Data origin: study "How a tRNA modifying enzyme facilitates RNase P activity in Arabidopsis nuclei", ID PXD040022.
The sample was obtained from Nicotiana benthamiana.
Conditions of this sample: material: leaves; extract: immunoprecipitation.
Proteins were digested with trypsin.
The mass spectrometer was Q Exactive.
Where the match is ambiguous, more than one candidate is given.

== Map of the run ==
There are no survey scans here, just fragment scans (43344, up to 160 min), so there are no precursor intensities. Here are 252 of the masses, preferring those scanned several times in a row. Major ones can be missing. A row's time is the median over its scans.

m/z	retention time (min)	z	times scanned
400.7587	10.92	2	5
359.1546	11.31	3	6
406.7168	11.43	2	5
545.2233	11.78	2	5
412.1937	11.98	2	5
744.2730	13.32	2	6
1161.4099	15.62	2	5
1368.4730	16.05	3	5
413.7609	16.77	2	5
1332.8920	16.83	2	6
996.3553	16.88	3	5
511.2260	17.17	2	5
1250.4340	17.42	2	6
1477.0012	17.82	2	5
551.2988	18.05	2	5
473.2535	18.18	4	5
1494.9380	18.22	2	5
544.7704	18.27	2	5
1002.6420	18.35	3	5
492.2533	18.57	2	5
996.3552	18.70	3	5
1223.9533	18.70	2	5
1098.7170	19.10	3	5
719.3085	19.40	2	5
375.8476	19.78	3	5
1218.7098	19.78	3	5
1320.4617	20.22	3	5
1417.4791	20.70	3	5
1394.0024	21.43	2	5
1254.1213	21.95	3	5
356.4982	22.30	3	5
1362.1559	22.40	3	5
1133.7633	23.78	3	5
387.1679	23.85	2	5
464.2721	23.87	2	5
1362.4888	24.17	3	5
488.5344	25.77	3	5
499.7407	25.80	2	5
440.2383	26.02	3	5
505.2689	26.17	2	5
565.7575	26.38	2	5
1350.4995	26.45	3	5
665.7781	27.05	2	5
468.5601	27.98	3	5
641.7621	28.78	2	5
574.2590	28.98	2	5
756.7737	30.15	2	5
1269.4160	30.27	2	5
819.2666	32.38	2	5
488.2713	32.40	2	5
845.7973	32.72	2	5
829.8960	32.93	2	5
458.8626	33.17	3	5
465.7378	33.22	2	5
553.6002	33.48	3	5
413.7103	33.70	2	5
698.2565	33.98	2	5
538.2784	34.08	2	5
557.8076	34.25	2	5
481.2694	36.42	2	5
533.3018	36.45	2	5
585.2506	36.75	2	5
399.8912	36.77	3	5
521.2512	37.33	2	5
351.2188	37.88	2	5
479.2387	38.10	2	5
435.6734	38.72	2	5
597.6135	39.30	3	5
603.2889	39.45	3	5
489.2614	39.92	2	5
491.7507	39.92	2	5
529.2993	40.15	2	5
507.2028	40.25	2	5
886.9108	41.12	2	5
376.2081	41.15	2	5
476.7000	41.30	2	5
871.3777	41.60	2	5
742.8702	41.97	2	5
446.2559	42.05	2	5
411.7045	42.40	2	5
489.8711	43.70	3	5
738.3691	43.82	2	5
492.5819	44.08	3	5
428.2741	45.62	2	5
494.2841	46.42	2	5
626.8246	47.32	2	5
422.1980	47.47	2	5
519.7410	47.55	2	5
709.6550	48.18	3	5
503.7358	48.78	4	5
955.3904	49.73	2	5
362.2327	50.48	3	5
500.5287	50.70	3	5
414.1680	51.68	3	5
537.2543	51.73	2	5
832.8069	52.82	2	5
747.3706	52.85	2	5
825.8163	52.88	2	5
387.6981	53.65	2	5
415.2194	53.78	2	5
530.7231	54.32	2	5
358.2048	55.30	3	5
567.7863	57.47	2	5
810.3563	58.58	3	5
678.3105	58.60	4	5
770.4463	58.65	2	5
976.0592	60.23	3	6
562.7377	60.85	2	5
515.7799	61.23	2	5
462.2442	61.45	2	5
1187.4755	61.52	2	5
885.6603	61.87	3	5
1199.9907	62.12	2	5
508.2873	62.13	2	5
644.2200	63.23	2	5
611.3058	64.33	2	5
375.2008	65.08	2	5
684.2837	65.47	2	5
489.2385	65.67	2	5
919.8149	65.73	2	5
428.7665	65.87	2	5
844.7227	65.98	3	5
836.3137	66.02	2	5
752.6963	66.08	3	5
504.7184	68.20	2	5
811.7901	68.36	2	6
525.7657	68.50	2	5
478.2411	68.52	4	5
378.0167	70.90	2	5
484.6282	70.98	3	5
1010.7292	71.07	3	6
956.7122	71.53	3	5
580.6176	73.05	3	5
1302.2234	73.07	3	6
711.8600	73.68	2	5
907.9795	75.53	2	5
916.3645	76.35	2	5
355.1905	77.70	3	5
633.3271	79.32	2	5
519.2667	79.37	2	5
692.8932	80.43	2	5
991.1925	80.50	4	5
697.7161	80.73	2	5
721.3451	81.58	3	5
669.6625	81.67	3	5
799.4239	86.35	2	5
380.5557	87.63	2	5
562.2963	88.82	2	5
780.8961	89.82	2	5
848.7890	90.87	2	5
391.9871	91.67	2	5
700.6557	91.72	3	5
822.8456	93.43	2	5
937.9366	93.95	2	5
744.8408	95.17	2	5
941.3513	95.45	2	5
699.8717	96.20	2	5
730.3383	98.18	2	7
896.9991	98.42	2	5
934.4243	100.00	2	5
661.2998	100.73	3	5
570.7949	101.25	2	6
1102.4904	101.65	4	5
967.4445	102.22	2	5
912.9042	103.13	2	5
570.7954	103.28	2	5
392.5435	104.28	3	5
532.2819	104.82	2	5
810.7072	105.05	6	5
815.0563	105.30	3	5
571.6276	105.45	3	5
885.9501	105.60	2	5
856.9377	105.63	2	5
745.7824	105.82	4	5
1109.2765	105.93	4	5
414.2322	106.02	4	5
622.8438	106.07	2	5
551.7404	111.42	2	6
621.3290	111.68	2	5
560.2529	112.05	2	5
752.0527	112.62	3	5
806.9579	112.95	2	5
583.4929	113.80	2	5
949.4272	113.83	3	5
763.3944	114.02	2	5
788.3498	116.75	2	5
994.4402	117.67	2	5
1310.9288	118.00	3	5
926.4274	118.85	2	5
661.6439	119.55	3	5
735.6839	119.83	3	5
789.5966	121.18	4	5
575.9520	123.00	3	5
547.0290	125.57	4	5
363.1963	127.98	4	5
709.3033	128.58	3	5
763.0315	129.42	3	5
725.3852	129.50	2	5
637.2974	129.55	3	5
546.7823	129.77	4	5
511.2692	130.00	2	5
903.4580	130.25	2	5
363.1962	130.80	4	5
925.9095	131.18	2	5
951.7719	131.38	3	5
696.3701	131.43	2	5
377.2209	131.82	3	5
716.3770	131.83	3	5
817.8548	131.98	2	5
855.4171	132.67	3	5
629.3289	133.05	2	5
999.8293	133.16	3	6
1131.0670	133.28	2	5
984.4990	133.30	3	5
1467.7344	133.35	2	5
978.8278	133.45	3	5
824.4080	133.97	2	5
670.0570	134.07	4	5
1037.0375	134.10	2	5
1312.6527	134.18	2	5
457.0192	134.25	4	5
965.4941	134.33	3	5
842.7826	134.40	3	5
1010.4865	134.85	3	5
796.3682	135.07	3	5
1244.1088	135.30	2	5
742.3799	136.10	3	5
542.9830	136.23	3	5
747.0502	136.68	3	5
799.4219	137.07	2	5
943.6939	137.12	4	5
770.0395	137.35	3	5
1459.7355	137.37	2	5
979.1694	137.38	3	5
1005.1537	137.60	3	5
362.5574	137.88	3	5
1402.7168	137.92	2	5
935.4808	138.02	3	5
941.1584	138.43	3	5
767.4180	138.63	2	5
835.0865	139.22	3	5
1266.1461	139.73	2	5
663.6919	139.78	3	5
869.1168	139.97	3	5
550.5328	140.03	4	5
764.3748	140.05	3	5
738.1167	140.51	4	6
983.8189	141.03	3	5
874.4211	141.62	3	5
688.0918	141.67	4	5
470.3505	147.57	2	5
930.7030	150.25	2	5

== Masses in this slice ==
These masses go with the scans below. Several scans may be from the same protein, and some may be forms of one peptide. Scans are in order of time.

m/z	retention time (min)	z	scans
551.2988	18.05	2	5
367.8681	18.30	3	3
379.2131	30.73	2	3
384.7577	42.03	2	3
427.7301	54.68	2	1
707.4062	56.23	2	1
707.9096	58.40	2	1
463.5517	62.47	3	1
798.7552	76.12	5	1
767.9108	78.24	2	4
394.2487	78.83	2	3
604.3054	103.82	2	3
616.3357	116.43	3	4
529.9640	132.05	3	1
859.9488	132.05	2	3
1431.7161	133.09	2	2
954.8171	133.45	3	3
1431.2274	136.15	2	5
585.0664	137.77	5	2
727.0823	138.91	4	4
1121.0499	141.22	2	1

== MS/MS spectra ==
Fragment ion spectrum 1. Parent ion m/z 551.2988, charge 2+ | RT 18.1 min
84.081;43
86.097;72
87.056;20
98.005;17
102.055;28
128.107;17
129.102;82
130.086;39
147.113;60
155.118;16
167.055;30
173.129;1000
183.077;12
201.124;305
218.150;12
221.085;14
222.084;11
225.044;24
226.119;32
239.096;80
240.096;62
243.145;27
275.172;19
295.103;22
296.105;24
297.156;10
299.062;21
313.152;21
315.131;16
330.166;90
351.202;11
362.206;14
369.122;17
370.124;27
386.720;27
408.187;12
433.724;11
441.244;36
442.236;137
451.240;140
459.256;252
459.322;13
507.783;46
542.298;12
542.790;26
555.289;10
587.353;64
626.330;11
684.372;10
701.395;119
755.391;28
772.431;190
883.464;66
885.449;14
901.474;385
Interpretation: SIEANKPSGAK
Est. probability: 99%
Protein: Ribosomal protein (LOC104235851, A0A1U7X7B8, Nicotiana sylvestris)
Fragment annotation: 84.081 (imm. K-17), 86.097 (imm. L/I), 87.056 (imm. N), 102.055 (imm. E), 129.102 (y(1)-18), 130.086 (y(1)-17), 147.113 (y(1)), 173.129 (a(2)), 201.124 (b(2)), 218.150 (y(2)), 243.145 (NK internal), 275.172 (y(3)), 313.152 (PSGA internal), 315.131 (EAN internal), 330.166 (b(3)), 351.202 (y(7)(2+)), 362.206 (y(4)), 386.720 (y(8)(2+)), 433.724 (b(9)-18(2+)), 441.244 (y(5)-18), 451.240 (y(9)(2+)), 459.256 (y(5)), 507.783 (y(10)(2+)), 542.298 (prec-18(2+)), 542.790 (prec-17(2+)), 587.353 (y(6)), 684.372 (y(7)-17), 701.395 (y(7)), 772.431 (y(8)), 883.464 (y(9)-18), 901.474 (y(9))

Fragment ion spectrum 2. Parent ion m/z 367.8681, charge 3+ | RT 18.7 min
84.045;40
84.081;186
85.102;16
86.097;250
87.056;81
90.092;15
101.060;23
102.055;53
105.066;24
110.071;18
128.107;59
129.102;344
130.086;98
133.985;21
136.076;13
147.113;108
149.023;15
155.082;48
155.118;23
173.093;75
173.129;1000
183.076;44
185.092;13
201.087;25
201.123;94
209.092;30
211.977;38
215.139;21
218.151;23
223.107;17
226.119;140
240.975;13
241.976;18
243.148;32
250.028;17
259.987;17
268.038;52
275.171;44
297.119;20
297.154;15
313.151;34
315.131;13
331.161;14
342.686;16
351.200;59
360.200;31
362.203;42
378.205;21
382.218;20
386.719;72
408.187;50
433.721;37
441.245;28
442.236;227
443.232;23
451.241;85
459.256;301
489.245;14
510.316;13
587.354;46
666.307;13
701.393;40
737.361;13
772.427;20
The same neutral mass as scan 1, at another charge. Recurring here: scan 1's y(4), y(5), y(6), y(7), y(7)(2+), y(8), y(8)(2+) and y(9)(2+).
Interpretation: SIEANKPSGAK
Est. probability: 99%
Protein: Ribosomal protein (LOC104235851, A0A1U7X7B8, Nicotiana sylvestris)
Fragment annotation: 84.045 (imm. E-18), 84.081 (imm. K-17), 86.097 (imm. L/I), 87.056 (imm. N), 102.055 (imm. E), 129.102 (y(1)-18), 130.086 (y(1)-17), 147.113 (y(1)), 173.093 (y(4)-17(2+)), 173.129 (a(2)), 183.076 (EA-18 internal), 185.092 (PS internal), 201.087 (EA internal), 201.123 (b(2)), 218.151 (y(2)), 275.171 (y(3)), 297.119 (EAN-18 internal), 313.151 (PSGA internal), 315.131 (EAN internal), 342.686 (y(7)-17(2+)), 351.200 (y(7)(2+)), 362.203 (y(4)), 378.205 (y(8)-17(2+)), 386.719 (y(8)(2+)), 433.721 (b(9)-18(2+)), 441.245 (y(5)-18), 451.241 (y(9)(2+)), 459.256 (y(5)), 587.354 (y(6)), 701.393 (y(7)), 772.427 (y(8))

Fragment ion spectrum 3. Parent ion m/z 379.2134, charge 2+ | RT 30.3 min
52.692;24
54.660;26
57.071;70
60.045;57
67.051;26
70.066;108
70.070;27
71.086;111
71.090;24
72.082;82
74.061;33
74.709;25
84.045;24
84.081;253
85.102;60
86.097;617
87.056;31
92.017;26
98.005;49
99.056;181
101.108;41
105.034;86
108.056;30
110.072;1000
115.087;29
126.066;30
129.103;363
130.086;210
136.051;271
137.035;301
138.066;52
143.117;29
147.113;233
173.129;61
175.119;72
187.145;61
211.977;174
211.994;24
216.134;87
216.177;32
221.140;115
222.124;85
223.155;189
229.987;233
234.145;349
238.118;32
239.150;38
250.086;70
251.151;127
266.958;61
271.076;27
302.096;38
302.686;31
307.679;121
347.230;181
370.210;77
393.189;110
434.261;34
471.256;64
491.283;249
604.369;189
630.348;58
Interpretation: not identified

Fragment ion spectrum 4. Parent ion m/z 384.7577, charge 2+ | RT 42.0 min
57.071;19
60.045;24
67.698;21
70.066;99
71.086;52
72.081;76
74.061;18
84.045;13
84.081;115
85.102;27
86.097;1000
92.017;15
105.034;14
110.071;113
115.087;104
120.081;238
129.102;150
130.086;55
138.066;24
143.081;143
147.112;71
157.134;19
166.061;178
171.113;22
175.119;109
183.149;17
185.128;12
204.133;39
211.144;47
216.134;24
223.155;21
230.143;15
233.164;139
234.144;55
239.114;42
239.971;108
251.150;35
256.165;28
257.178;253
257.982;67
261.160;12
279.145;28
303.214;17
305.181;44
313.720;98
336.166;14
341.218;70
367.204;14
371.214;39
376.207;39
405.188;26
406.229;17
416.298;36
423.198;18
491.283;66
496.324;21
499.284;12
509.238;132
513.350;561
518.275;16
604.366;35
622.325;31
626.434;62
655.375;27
Interpretation: AALPLKR
Est. probability: 98%
Protein: Ribosomal protein (LOC104235851, A0A1U7X7B8, Nicotiana sylvestris)
Fragment annotation: 70.066 (imm. P), 84.081 (imm. K-17), 86.097 (imm. L/I), 115.087 (a(2)), 143.081 (b(2)), 157.134 (AL-28 internal), 175.119 (y(1)), 183.149 (LP-28 internal), 185.128 (AL internal), 211.144 (LP internal), 256.165 (b(3)), 257.178 (y(4)(2+)), 303.214 (y(2)), 313.720 (y(5)(2+)), 416.298 (y(3)), 496.324 (y(4)-17), 513.350 (y(4)), 626.434 (y(5))

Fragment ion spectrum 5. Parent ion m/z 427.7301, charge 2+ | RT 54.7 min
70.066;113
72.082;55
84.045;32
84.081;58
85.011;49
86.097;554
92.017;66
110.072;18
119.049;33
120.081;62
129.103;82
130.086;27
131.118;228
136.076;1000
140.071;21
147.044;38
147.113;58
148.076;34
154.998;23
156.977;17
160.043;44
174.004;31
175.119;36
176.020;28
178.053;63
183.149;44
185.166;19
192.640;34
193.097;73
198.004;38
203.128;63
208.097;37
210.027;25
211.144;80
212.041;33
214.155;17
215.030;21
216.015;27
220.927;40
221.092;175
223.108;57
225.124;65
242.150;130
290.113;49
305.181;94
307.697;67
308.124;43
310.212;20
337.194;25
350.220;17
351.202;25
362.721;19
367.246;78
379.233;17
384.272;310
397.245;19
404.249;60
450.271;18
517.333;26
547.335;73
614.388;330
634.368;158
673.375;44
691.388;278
Interpretation: YGSRPFK
Est. probability: 90%
Protein: Uncharacterized aarF domain-containing protein kinase At1g79600, chloroplastic (LOC104245348, A0A1U7YBB2, Nicotiana sylvestris)
Fragment annotation: 70.066 (imm. P), 84.081 (imm. K-17), 120.081 (imm. F), 129.103 (y(1)-18), 130.086 (y(1)-17), 136.076 (imm. Y), 147.113 (y(1)), 193.097 (a(2)), 221.092 (b(2)), 290.113 (b(3)-18), 308.124 (b(3)), 337.194 (y(6)-18(2+)), 547.335 (y(4)), 634.368 (y(5)), 673.375 (y(6)-18), 691.388 (y(6))

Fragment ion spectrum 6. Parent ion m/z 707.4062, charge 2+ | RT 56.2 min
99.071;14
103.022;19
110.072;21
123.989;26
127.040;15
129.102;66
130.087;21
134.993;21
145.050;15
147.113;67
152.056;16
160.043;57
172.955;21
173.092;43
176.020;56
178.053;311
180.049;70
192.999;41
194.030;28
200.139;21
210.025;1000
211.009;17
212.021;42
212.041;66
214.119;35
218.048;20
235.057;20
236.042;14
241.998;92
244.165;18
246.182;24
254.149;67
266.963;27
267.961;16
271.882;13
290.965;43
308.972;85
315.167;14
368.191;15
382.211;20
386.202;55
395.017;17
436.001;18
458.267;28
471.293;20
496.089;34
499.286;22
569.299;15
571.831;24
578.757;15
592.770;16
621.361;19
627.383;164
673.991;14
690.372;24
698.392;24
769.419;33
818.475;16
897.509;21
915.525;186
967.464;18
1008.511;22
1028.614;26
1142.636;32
Interpretation: ATVNLPKGTGQTVK
Est. probability: 99%
Protein: Ribosomal protein (LOC104235851, A0A1U7X7B8, Nicotiana sylvestris)
Fragment annotation: 129.102 (y(1)-18), 130.087 (y(1)-17), 147.113 (y(1)), 173.092 (b(2)), 244.165 (a(3)), 246.182 (y(2)), 254.149 (b(3)-18), 315.167 (TVN internal), 368.191 (b(4)-18), 386.202 (b(4)), 458.267 (y(9)(2+)), 471.293 (a(5)), 499.286 (b(5)), 571.831 (y(11)(2+)), 621.361 (y(12)(2+)), 690.372 (y(7)), 698.392 (prec-18(2+)), 818.475 (y(8)), 897.509 (y(9)-18), 915.525 (y(9)), 1028.614 (y(10))

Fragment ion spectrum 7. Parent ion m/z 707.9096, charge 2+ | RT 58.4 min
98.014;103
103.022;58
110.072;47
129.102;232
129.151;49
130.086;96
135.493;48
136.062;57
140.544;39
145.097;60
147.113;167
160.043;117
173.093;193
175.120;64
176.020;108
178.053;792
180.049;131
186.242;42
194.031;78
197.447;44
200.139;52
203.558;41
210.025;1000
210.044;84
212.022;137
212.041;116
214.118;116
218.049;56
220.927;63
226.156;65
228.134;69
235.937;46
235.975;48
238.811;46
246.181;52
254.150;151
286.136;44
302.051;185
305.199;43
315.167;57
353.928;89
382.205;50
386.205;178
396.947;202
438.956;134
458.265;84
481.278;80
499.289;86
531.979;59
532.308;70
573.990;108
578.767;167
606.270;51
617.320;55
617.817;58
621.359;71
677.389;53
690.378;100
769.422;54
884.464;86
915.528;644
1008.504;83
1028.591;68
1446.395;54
Interpretation: ATVNLPKGTGQTVK selected as M+1
Est. probability: 99%
Protein: Ribosomal protein (LOC104235851, A0A1U7X7B8, Nicotiana sylvestris)
Fragment annotation: 129.102 (y(1)-18), 130.086 (y(1)-17), 145.097 (a(2)), 147.113 (y(1)), 173.093 (b(2)), 246.181 (y(2)), 254.150 (b(3)-18), 315.167 (TVN internal), 386.205 (b(4)), 458.265 (y(9)(2+)), 481.278 (b(5)-18), 499.289 (b(5)), 532.308 (y(5)), 621.359 (y(12)(2+)), 690.378 (y(7)), 915.528 (y(9))

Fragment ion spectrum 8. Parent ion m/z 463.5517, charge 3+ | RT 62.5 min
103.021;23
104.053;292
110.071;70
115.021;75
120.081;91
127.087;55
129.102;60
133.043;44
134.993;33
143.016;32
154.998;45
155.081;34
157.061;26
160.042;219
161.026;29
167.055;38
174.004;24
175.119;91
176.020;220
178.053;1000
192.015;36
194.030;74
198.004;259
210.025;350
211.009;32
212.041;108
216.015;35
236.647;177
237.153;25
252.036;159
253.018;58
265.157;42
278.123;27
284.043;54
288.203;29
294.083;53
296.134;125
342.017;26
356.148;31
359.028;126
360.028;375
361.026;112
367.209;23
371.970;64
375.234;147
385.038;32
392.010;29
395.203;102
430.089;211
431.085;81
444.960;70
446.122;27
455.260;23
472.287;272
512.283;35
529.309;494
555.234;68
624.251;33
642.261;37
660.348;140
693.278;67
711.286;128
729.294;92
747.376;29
Interpretation: SAHVC[Carbamidomethyl]SSMGPSIR
Est. probability: 99%
Protein: Ribosomal protein (LOC104235851, A0A1U7X7B8, Nicotiana sylvestris)
Fragment annotation: 104.053 (imm. M), 110.071 (imm. H), 133.043 (imm. C(cam)), 175.119 (y(1)), 236.647 (y(4)(2+)), 265.157 (y(5)(2+)), 278.123 (b(5)(2+)), 288.203 (y(2)), 296.134 (b(3)), 356.148 (b(7)-18(2+)), 367.209 (a(4)), 375.234 (y(3)), 395.203 (b(4)), 455.260 (y(4)-17), 472.287 (y(4)), 512.283 (y(5)-17), 529.309 (y(5)), 555.234 (b(5)), 624.251 (b(6)-18), 642.261 (b(6)), 660.348 (y(6)), 711.286 (b(7)-18), 729.294 (b(7)), 747.376 (y(7))

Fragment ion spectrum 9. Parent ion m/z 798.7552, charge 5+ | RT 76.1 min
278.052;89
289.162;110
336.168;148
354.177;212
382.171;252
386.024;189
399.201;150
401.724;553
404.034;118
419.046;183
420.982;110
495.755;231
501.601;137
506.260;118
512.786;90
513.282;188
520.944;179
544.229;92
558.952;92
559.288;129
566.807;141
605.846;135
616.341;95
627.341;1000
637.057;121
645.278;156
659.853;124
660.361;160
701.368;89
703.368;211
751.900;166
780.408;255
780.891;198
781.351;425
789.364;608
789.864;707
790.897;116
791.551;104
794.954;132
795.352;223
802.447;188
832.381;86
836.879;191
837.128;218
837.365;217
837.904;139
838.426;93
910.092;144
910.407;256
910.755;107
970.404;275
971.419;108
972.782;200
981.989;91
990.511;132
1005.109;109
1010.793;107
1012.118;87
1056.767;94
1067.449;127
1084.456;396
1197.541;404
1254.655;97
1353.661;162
Interpretation: no confident match

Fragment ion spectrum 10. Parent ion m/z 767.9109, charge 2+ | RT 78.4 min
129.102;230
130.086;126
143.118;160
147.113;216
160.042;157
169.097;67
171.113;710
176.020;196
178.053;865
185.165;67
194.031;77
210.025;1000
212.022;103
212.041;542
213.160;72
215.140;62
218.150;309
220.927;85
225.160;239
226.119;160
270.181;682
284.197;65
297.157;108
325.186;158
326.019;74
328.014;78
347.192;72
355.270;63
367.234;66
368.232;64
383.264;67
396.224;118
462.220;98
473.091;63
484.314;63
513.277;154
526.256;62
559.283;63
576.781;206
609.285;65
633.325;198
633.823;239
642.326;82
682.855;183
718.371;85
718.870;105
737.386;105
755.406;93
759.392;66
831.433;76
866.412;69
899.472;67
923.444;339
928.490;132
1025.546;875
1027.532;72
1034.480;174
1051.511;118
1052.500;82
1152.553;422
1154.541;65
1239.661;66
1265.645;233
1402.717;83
Interpretation: VAVLTQGEKFDEAK
Est. probability: 99%
Protein: Ribosomal protein (LOC104235851, A0A1U7X7B8, Nicotiana sylvestris)
Fragment annotation: 129.102 (y(1)-18), 130.086 (y(1)-17), 143.118 (a(2)), 147.113 (y(1)), 171.113 (b(2)), 185.165 (VL-28 internal), 213.160 (VL internal), 215.140 (LT internal), 218.150 (y(2)), 270.181 (b(3)), 284.197 (AVL internal), 347.192 (y(3)), 355.270 (a(4)), 383.264 (b(4)), 462.220 (y(4)), 484.314 (b(5)), 526.256 (y(9)(2+)), 576.781 (y(10)(2+)), 609.285 (y(5)), 633.325 (y(11)(2+)), 633.823 (y(11)(2+) 13C), 682.855 (y(12)(2+)), 718.371 (y(13)(2+)), 718.870 (y(13)(2+) 13C), 737.386 (y(6)), 759.392 (prec-17(2+)), 923.444 (y(8)), 1034.480 (y(9)-17), 1051.511 (y(9)), 1152.553 (y(10)), 1265.645 (y(11))

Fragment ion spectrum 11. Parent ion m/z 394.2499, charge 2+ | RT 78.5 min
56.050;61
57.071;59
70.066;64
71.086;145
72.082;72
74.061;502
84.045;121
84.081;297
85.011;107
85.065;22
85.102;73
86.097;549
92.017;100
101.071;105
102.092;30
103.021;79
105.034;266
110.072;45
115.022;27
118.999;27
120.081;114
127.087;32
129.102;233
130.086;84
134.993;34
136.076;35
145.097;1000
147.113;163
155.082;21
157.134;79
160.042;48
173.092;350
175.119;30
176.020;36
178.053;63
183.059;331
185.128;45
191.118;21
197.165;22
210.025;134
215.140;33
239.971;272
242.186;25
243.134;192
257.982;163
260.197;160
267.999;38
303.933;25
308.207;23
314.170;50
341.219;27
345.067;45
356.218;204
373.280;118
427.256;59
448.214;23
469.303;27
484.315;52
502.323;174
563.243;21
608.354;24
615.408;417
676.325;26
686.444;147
Interpretation: TAIELLK
Est. probability: 99%
Protein: Ribosomal protein (LOC104235851, A0A1U7X7B8, Nicotiana sylvestris)
Fragment annotation: 74.061 (a(1)), 84.045 (imm. E-18), 84.081 (imm. K-17), 86.097 (imm. L/I), 129.102 (y(1)-18), 130.086 (y(1)-17), 145.097 (a(2)), 147.113 (y(1)), 155.082 (b(2)-18), 157.134 (AI-28 internal), 173.092 (b(2)), 185.128 (AI internal), 215.140 (IE-28 internal), 242.186 (y(2)-18), 243.134 (IE internal), 260.197 (y(2)), 308.207 (y(5)(2+)), 314.170 (AIE internal), 356.218 (IEL internal), 373.280 (y(3)), 427.256 (AIEL internal), 469.303 (IELL internal), 484.315 (y(4)-18), 502.323 (y(4)), 615.408 (y(5)), 686.444 (y(6))

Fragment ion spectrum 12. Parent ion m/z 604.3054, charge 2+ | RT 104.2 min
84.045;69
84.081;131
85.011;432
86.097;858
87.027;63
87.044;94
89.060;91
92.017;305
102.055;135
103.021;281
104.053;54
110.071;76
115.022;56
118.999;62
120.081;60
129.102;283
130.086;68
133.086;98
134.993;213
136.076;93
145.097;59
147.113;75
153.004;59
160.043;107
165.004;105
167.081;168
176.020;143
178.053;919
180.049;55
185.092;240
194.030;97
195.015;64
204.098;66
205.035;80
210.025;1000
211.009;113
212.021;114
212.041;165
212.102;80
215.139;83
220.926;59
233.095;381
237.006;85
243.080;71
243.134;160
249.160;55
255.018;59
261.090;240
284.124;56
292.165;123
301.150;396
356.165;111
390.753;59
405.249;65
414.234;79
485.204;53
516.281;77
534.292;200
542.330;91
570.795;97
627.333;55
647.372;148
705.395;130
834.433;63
Interpretation: EMLEYKLPNA
Est. probability: 99%
Protein: Ribosomal protein (LOC104235851, A0A1U7X7B8, Nicotiana sylvestris)
Fragment annotation: 84.045 (imm. E-18), 84.081 (imm. K-17), 86.097 (imm. L/I), 102.055 (a(1)), 104.053 (imm. M), 136.076 (imm. Y), 204.098 (y(2)), 233.095 (a(2)), 243.080 (b(2)-18), 261.090 (b(2)), 284.124 (y(3)-17), 301.150 (y(3)), 356.165 (b(3)-18), 405.249 (YKL internal), 414.234 (y(4)), 485.204 (b(4)-18), 534.292 (LEYK internal), 542.330 (y(5)), 705.395 (y(6)), 834.433 (y(7))

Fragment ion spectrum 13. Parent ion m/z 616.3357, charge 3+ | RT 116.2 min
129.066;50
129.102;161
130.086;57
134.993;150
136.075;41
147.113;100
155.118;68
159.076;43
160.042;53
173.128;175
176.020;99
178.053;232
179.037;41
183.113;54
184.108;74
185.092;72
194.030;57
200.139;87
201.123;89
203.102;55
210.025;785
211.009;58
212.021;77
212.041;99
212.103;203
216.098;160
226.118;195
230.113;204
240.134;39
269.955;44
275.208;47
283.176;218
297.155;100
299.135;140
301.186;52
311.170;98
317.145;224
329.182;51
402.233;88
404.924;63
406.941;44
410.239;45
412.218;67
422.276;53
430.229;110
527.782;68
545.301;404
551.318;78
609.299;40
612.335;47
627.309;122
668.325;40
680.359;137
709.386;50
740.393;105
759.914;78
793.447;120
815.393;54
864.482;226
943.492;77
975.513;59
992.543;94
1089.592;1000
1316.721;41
Interpretation: AGTVTTNIPQAIEEFKK
Est. probability: 99%
Protein: Ribosomal protein (LOC104235851, A0A1U7X7B8, Nicotiana sylvestris)
Fragment annotation: 129.066 (b(2)), 129.102 (y(1)-18), 130.086 (y(1)-17), 147.113 (y(1)), 159.076 (GT internal), 173.128 (TV-28 internal), 183.113 (TV-18 internal), 185.092 (TT-18 internal), 201.123 (TV internal), 203.102 (TT internal), 212.103 (b(3)-18), 216.098 (TN internal), 226.118 (PQ internal), 230.113 (b(3)), 275.208 (y(2)), 297.155 (PQA internal), 299.135 (TTN-18 internal), 301.186 (a(4)), 311.170 (b(4)-18), 317.145 (TTN internal), 329.182 (b(4)), 402.233 (a(5)), 410.239 (IPQA internal), 412.218 (b(5)-18), 422.276 (y(3)), 430.229 (b(5)), 545.301 (y(9)(2+)), 551.318 (y(4)), 627.309 (b(7)-18), 668.325 (PQAIEE internal), 680.359 (y(5)), 709.386 (y(12)(2+)), 740.393 (b(8)-18), 759.914 (y(13)(2+)), 793.447 (y(6)), 864.482 (y(7)), 975.513 (y(8)-17), 992.543 (y(8)), 1089.592 (y(9)), 1316.721 (y(11))

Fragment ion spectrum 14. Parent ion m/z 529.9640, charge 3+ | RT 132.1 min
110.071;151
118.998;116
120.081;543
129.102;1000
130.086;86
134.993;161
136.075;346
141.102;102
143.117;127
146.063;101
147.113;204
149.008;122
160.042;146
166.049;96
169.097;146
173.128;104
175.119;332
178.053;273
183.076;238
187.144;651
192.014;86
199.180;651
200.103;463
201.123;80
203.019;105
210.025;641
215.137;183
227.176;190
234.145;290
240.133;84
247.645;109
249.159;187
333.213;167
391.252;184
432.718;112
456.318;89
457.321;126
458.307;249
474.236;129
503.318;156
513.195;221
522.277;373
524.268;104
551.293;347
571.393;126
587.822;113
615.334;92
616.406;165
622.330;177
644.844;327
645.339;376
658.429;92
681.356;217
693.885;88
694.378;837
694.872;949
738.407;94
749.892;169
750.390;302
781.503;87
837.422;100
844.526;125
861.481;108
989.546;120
Interpretation: LIDEKQNMLGIVSK
Est. probability: 99%
Protein: Translation initiation factor IF-3 (LOC104227157, A0A1U7WTR5, Nicotiana sylvestris)
Fragment annotation: 129.102 (y(1)-18), 130.086 (y(1)-17), 147.113 (y(1)), 199.180 (a(2)), 215.137 (y(4)-17(2+)), 227.176 (b(2)), 234.145 (y(2)), 333.213 (y(3)), 503.318 (y(5)), 615.334 (y(11)-17(2+)), 616.406 (y(6)), 681.356 (y(12)(2+)), 861.481 (y(8)), 989.546 (y(9))

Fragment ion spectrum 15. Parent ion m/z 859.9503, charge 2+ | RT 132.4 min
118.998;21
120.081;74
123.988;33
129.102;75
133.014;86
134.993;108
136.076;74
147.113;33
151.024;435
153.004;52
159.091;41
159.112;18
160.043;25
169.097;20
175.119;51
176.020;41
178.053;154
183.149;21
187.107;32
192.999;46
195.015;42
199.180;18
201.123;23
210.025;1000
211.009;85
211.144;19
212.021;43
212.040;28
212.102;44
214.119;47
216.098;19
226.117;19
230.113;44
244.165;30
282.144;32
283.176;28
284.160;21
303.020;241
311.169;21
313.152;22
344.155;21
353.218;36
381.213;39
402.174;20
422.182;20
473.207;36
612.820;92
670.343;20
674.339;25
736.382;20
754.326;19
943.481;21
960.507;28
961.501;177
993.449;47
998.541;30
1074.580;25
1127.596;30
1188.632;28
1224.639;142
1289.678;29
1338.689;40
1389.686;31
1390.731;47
Against scan 13, this peptide measures about 128.10 Da lighter. Recurring here: scan 13's b(3) and y(1). Moved by the same mass: scan 13's y(7) to 736.382 (y(6) here), y(9) to 961.501 (y(8) here), y(11) to 1188.632 (y(10) here).
Interpretation: AGTVTTNIPQAIEEFK
Est. probability: 90%
Protein: Ribosomal protein (LOC104235851, A0A1U7X7B8, Nicotiana sylvestris)
Fragment annotation: 120.081 (imm. F), 129.102 (y(1)-18), 147.113 (y(1)), 212.102 (b(3)-18), 230.113 (b(3)), 311.169 (b(4)-18), 736.382 (y(6)), 943.481 (y(8)-18), 961.501 (y(8)), 1074.580 (y(9)), 1188.632 (y(10)), 1289.678 (y(11)), 1390.731 (y(12))

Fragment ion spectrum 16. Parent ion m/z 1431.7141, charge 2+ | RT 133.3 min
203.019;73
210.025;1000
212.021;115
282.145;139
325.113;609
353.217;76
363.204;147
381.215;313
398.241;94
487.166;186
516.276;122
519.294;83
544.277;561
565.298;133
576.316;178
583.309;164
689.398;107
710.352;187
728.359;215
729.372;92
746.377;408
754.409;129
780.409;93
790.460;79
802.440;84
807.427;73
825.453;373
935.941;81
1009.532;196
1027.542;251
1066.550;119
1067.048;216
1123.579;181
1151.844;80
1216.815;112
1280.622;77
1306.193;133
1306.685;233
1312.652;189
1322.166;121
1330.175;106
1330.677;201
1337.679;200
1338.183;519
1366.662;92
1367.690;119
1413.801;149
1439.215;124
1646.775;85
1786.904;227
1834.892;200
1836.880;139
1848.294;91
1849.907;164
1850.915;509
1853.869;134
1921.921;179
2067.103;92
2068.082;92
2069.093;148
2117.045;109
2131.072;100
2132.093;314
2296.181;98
Interpretation: TTPPSVYPLAPGSAAQTN[Deamidated]SMVTLGC[Carbamidomethyl]LVK selected as M+1
Est. probability: 45%
Other candidates: TTPPSVYPLAPGSAAQ[Deamidated]TN[Deamidated]SMVTLGC[Carbamidomethyl]LVK [20%]; TTPPSVYPLAPGSAAQ[Deamidated]TNSMVTLGC[Carbamidomethyl]LVK selected as M+1 [15%]
Fragment annotation, assuming the first: 282.145 (b(3)-18), 519.294 (y(4)), 565.298 (b(6)-18), 576.316 (y(5)), 583.309 (b(6)), 689.398 (y(6)), 728.359 (b(7)-18), 746.377 (b(7)), 790.460 (y(7)), 1009.532 (b(10)-18), 1027.542 (b(10)), 1330.175 (y(26)(2+)), 1330.677 (y(26)(2+) 13C), 1834.892 (y(18))

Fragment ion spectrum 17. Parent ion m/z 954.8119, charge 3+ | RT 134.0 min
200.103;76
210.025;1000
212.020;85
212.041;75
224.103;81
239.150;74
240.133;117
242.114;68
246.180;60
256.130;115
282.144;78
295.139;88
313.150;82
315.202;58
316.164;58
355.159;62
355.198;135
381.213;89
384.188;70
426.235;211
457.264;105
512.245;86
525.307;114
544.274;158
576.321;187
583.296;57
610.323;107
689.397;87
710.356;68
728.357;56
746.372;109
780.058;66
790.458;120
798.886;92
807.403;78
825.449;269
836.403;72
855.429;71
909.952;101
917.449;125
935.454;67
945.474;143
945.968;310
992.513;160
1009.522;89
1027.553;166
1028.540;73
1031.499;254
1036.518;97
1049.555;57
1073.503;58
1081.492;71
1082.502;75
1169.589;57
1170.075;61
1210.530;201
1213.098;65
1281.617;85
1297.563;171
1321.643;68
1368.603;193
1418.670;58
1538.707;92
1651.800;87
Interpretation: TTPPSVYPLAPGSAAQ[Deamidated]TN[Deamidated]SMVTLGC[Carbamidomethyl]LVK
Est. probability: 45%
Other candidates: TTPPSVYPLAPGSAAQTN[Deamidated]SMVTLGC[Carbamidomethyl]LVK selected as M+1 [5%]
Fragment annotation, assuming the first: 246.180 (y(2)), 282.144 (b(3)-18), 576.321 (y(5)), 689.397 (y(6)), 728.357 (b(7)-18), 746.372 (b(7)), 790.458 (y(7)), 909.952 (y(18)-17(2+)), 1009.522 (b(10)-18), 1027.553 (b(10)), 1321.643 (y(26)-18(2+))

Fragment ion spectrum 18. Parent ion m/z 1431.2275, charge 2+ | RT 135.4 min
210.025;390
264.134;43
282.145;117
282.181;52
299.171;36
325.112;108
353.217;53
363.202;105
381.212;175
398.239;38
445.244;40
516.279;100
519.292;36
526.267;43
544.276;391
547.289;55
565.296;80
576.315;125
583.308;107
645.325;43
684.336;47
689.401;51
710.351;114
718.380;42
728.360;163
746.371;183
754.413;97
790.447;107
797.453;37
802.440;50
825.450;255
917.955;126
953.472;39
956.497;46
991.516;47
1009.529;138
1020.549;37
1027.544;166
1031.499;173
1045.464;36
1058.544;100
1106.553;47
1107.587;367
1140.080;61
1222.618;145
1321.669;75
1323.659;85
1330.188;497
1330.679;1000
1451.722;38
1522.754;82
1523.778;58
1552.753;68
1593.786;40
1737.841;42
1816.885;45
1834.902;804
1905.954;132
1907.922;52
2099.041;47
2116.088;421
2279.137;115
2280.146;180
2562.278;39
Interpretation: TTPPSVYPLAPGSAAQTN[Deamidated]SMVTLGC[Carbamidomethyl]LVK
Est. probability: 99%
Fragment annotation: 282.145 (b(3)-18), 282.181 (PLA internal), 381.212 (PPSV internal), 445.244 (YPLA internal), 519.292 (y(4)), 544.276 (PPSVY internal), 565.296 (b(6)-18), 576.315 (y(5)), 583.308 (b(6)), 689.401 (y(6)), 718.380 (a(7)), 728.360 (b(7)-18), 746.371 (b(7)), 790.447 (y(7)), 917.955 (y(18)(2+)), 953.472 (y(19)(2+)), 956.497 (b(9)), 1009.529 (b(10)-18), 1020.549 (y(9)), 1027.544 (b(10)), 1058.544 (y(21)(2+)), 1107.587 (y(10)), 1140.080 (y(22)(2+)), 1222.618 (y(11)), 1321.669 (b(14)-18), 1323.659 (y(12)), 1330.188 (y(26)(2+)), 1330.679 (y(26)(2+) 13C), 1451.722 (y(13)), 1522.754 (y(14)), 1593.786 (y(15)), 1737.841 (y(17)), 1816.885 (y(18)-18), 1834.902 (y(18)), 1905.954 (y(19)), 2099.041 (y(21)-17), 2116.088 (y(21)), 2279.137 (y(22)), 2280.146 (y(22) 13C), 2562.278 (y(25))

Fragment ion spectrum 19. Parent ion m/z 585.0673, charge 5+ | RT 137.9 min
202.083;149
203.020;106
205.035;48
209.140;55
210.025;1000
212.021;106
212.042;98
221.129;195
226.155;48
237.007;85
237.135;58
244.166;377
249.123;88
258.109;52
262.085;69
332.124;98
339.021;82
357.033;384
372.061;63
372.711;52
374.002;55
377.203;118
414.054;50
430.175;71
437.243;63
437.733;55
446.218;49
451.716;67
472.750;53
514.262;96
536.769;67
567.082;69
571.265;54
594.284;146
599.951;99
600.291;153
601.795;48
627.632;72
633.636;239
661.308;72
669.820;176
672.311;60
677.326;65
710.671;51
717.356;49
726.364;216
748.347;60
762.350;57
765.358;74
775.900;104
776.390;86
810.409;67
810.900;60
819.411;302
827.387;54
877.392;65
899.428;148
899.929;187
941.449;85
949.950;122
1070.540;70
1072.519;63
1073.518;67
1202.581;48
Interpretation: SNW[Oxidation]EAGNTFTC[Carbamidomethyl]SVLHEGLHNHHTEK
Est. probability: 65%
Fragment annotation: 202.083 (b(2)), 249.123 (y(4)-17(2+)), 258.109 (EAG internal), 377.203 (y(3)), 451.716 (y(7)(2+)), 514.262 (y(4)), 536.769 (y(9)(2+)), 599.951 (y(15)(3+)), 600.291 (y(15)(3+) 13C), 633.636 (y(16)(3+)), 661.308 (y(11)-17(2+)), 669.820 (y(11)(2+)), 717.356 (y(12)-18(2+)), 726.364 (y(12)(2+)), 765.358 (y(6)), 775.900 (y(13)(2+)), 810.409 (y(14)-18(2+)), 810.900 (y(14)-17(2+)), 819.411 (y(14)(2+)), 899.428 (y(15)(2+)), 899.929 (y(15)(2+) 13C), 949.950 (y(16)(2+)), 1072.519 (y(9)), 1073.518 (y(9) 13C)

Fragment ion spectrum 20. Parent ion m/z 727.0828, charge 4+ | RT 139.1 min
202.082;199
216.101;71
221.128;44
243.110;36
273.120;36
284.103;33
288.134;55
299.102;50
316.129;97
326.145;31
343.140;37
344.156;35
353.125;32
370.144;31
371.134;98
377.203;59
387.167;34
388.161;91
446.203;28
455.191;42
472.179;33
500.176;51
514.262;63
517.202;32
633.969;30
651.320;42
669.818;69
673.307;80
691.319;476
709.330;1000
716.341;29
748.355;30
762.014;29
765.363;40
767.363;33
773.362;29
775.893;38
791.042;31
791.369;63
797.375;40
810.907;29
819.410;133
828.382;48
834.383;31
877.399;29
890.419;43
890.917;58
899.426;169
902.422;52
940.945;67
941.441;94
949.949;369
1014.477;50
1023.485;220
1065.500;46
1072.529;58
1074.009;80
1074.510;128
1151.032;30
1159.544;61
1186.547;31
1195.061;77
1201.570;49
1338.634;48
Interpretation: SNWEAGNTFTC[Carbamidomethyl]SVLHEGLHNHHTEK
Est. probability: 99%
Fragment annotation: 202.082 (b(2)), 243.110 (AGN internal), 273.120 (GNT internal), 288.134 (WE-28 internal), 316.129 (WE internal), 344.156 (AGNT internal), 371.134 (b(3)-17), 377.203 (y(3)), 387.167 (WEA internal), 388.161 (b(3)), 500.176 (b(4)-17), 514.262 (y(4)), 517.202 (b(4)), 651.320 (y(5)), 669.818 (y(11)(2+)), 716.341 (y(18)(3+)), 765.363 (y(6)), 773.362 (y(20)(3+)), 775.893 (y(13)(2+)), 819.410 (y(14)(2+)), 877.399 (b(23)(3+)), 890.419 (y(15)-18(2+)), 890.917 (y(15)-17(2+)), 899.426 (y(15)(2+)), 902.422 (y(7)), 940.945 (y(16)-18(2+)), 941.441 (y(16)-17(2+)), 949.949 (y(16)(2+)), 1014.477 (y(17)-18(2+)), 1023.485 (y(17)(2+)), 1065.500 (y(18)-17(2+)), 1072.529 (y(9)), 1074.009 (y(18)(2+)), 1074.510 (y(18)(2+) 13C), 1151.032 (y(20)-17(2+)), 1159.544 (y(20)(2+)), 1186.547 (y(21)-17(2+)), 1195.061 (y(21)(2+)), 1201.570 (y(10)), 1338.634 (y(11))

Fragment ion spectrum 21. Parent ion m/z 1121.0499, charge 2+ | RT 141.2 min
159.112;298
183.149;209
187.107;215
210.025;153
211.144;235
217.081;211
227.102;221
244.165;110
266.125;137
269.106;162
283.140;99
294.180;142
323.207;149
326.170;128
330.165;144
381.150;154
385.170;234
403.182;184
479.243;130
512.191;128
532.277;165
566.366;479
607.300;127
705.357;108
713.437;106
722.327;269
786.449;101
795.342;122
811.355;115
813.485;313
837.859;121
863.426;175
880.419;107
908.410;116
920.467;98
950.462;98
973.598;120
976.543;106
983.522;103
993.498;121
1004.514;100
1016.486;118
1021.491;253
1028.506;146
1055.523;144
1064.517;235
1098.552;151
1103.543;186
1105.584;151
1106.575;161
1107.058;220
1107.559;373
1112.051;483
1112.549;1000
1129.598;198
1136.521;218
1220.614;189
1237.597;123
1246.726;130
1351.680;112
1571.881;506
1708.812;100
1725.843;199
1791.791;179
Interpretation: SVSELPIMHQDWLN[Ammonia-loss]GKEFK
Est. probability: 35%
Fragment annotation: 159.112 (a(2)), 187.107 (b(2)), 283.140 (N[Ammonia-loss]GK internal), 294.180 (y(2)), 330.165 (SEL internal), 381.150 (HQD internal), 385.170 (b(4)-18), 403.182 (b(4)), 479.243 (PIMH internal), 512.191 (MHQD internal), 607.300 (PIMHQ internal), 705.357 (y(6)), 722.327 (PIMHQD internal), 863.426 (y(14)(2+)), 1004.514 (y(8)), 1112.051 (prec-18(2+)), 1112.549 (prec-17(2+)), 1237.597 (b(11)), 1708.812 (y(14)-17), 1725.843 (y(14))

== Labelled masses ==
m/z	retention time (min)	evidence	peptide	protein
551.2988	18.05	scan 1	SIEANKPSGAK	Ribosomal protein (A0A1U7X7B8)
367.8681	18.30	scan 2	SIEANKPSGAK	Ribosomal protein (A0A1U7X7B8)
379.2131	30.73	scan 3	unlabelled	-
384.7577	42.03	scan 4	AALPLKR	Ribosomal protein (A0A1U7X7B8)
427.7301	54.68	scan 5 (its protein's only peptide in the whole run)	YGSRPFK	Uncharacterized aarF domain-containing protein kinase At1g79600, chloroplastic (A0A1U7YBB2) (rests on one peptide)
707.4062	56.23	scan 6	ATVNLPKGTGQTVK	Ribosomal protein (A0A1U7X7B8)
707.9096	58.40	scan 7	ATVNLPKGTGQTVK selected as M+1	Ribosomal protein (A0A1U7X7B8)
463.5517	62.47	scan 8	SAHVC[Carbamidomethyl]SSMGPSIR	Ribosomal protein (A0A1U7X7B8)
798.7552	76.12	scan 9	unlabelled	-
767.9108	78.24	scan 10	VAVLTQGEKFDEAK	Ribosomal protein (A0A1U7X7B8)
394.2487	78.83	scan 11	TAIELLK	Ribosomal protein (A0A1U7X7B8)
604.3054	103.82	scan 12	EMLEYKLPNA	Ribosomal protein (A0A1U7X7B8)
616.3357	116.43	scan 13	AGTVTTNIPQAIEEFKK	Ribosomal protein (A0A1U7X7B8)
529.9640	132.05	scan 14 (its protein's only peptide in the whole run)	LIDEKQNMLGIVSK	Translation initiation factor IF-3 (A0A1U7WTR5) (rests on one peptide)
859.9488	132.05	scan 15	AGTVTTNIPQAIEEFK	Ribosomal protein (A0A1U7X7B8)
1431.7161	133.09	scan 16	TTPPSVYPLAPGSAAQTN[Deamidated]SMVTLGC[Carbamidomethyl]LVK selected as M+1 (uncertain)	-
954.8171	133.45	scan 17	TTPPSVYPLAPGSAAQ[Deamidated]TN[Deamidated]SMVTLGC[Carbamidomethyl]LVK (only a guess)	-
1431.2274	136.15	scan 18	TTPPSVYPLAPGSAAQTN[Deamidated]SMVTLGC[Carbamidomethyl]LVK	-
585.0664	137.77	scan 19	SNW[Oxidation]EAGNTFTC[Carbamidomethyl]SVLHEGLHNHHTEK (uncertain)	-
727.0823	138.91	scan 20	SNWEAGNTFTC[Carbamidomethyl]SVLHEGLHNHHTEK	-
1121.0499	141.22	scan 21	SVSELPIMHQDWLN[Ammonia-loss]GKEFK (only a guess)	-

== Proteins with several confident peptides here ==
- Scans 1, 2, 4, 6, 7, 8, 10, 11, 12, 13 and 15: 9 peptides of Ribosomal protein (LOC104235851, A0A1U7X7B8, Nicotiana sylvestris). These scans cover residues 97-103, 128-134, 164-191, 245-261, 298-308, 314-326 and 331-340 of its 340 residues.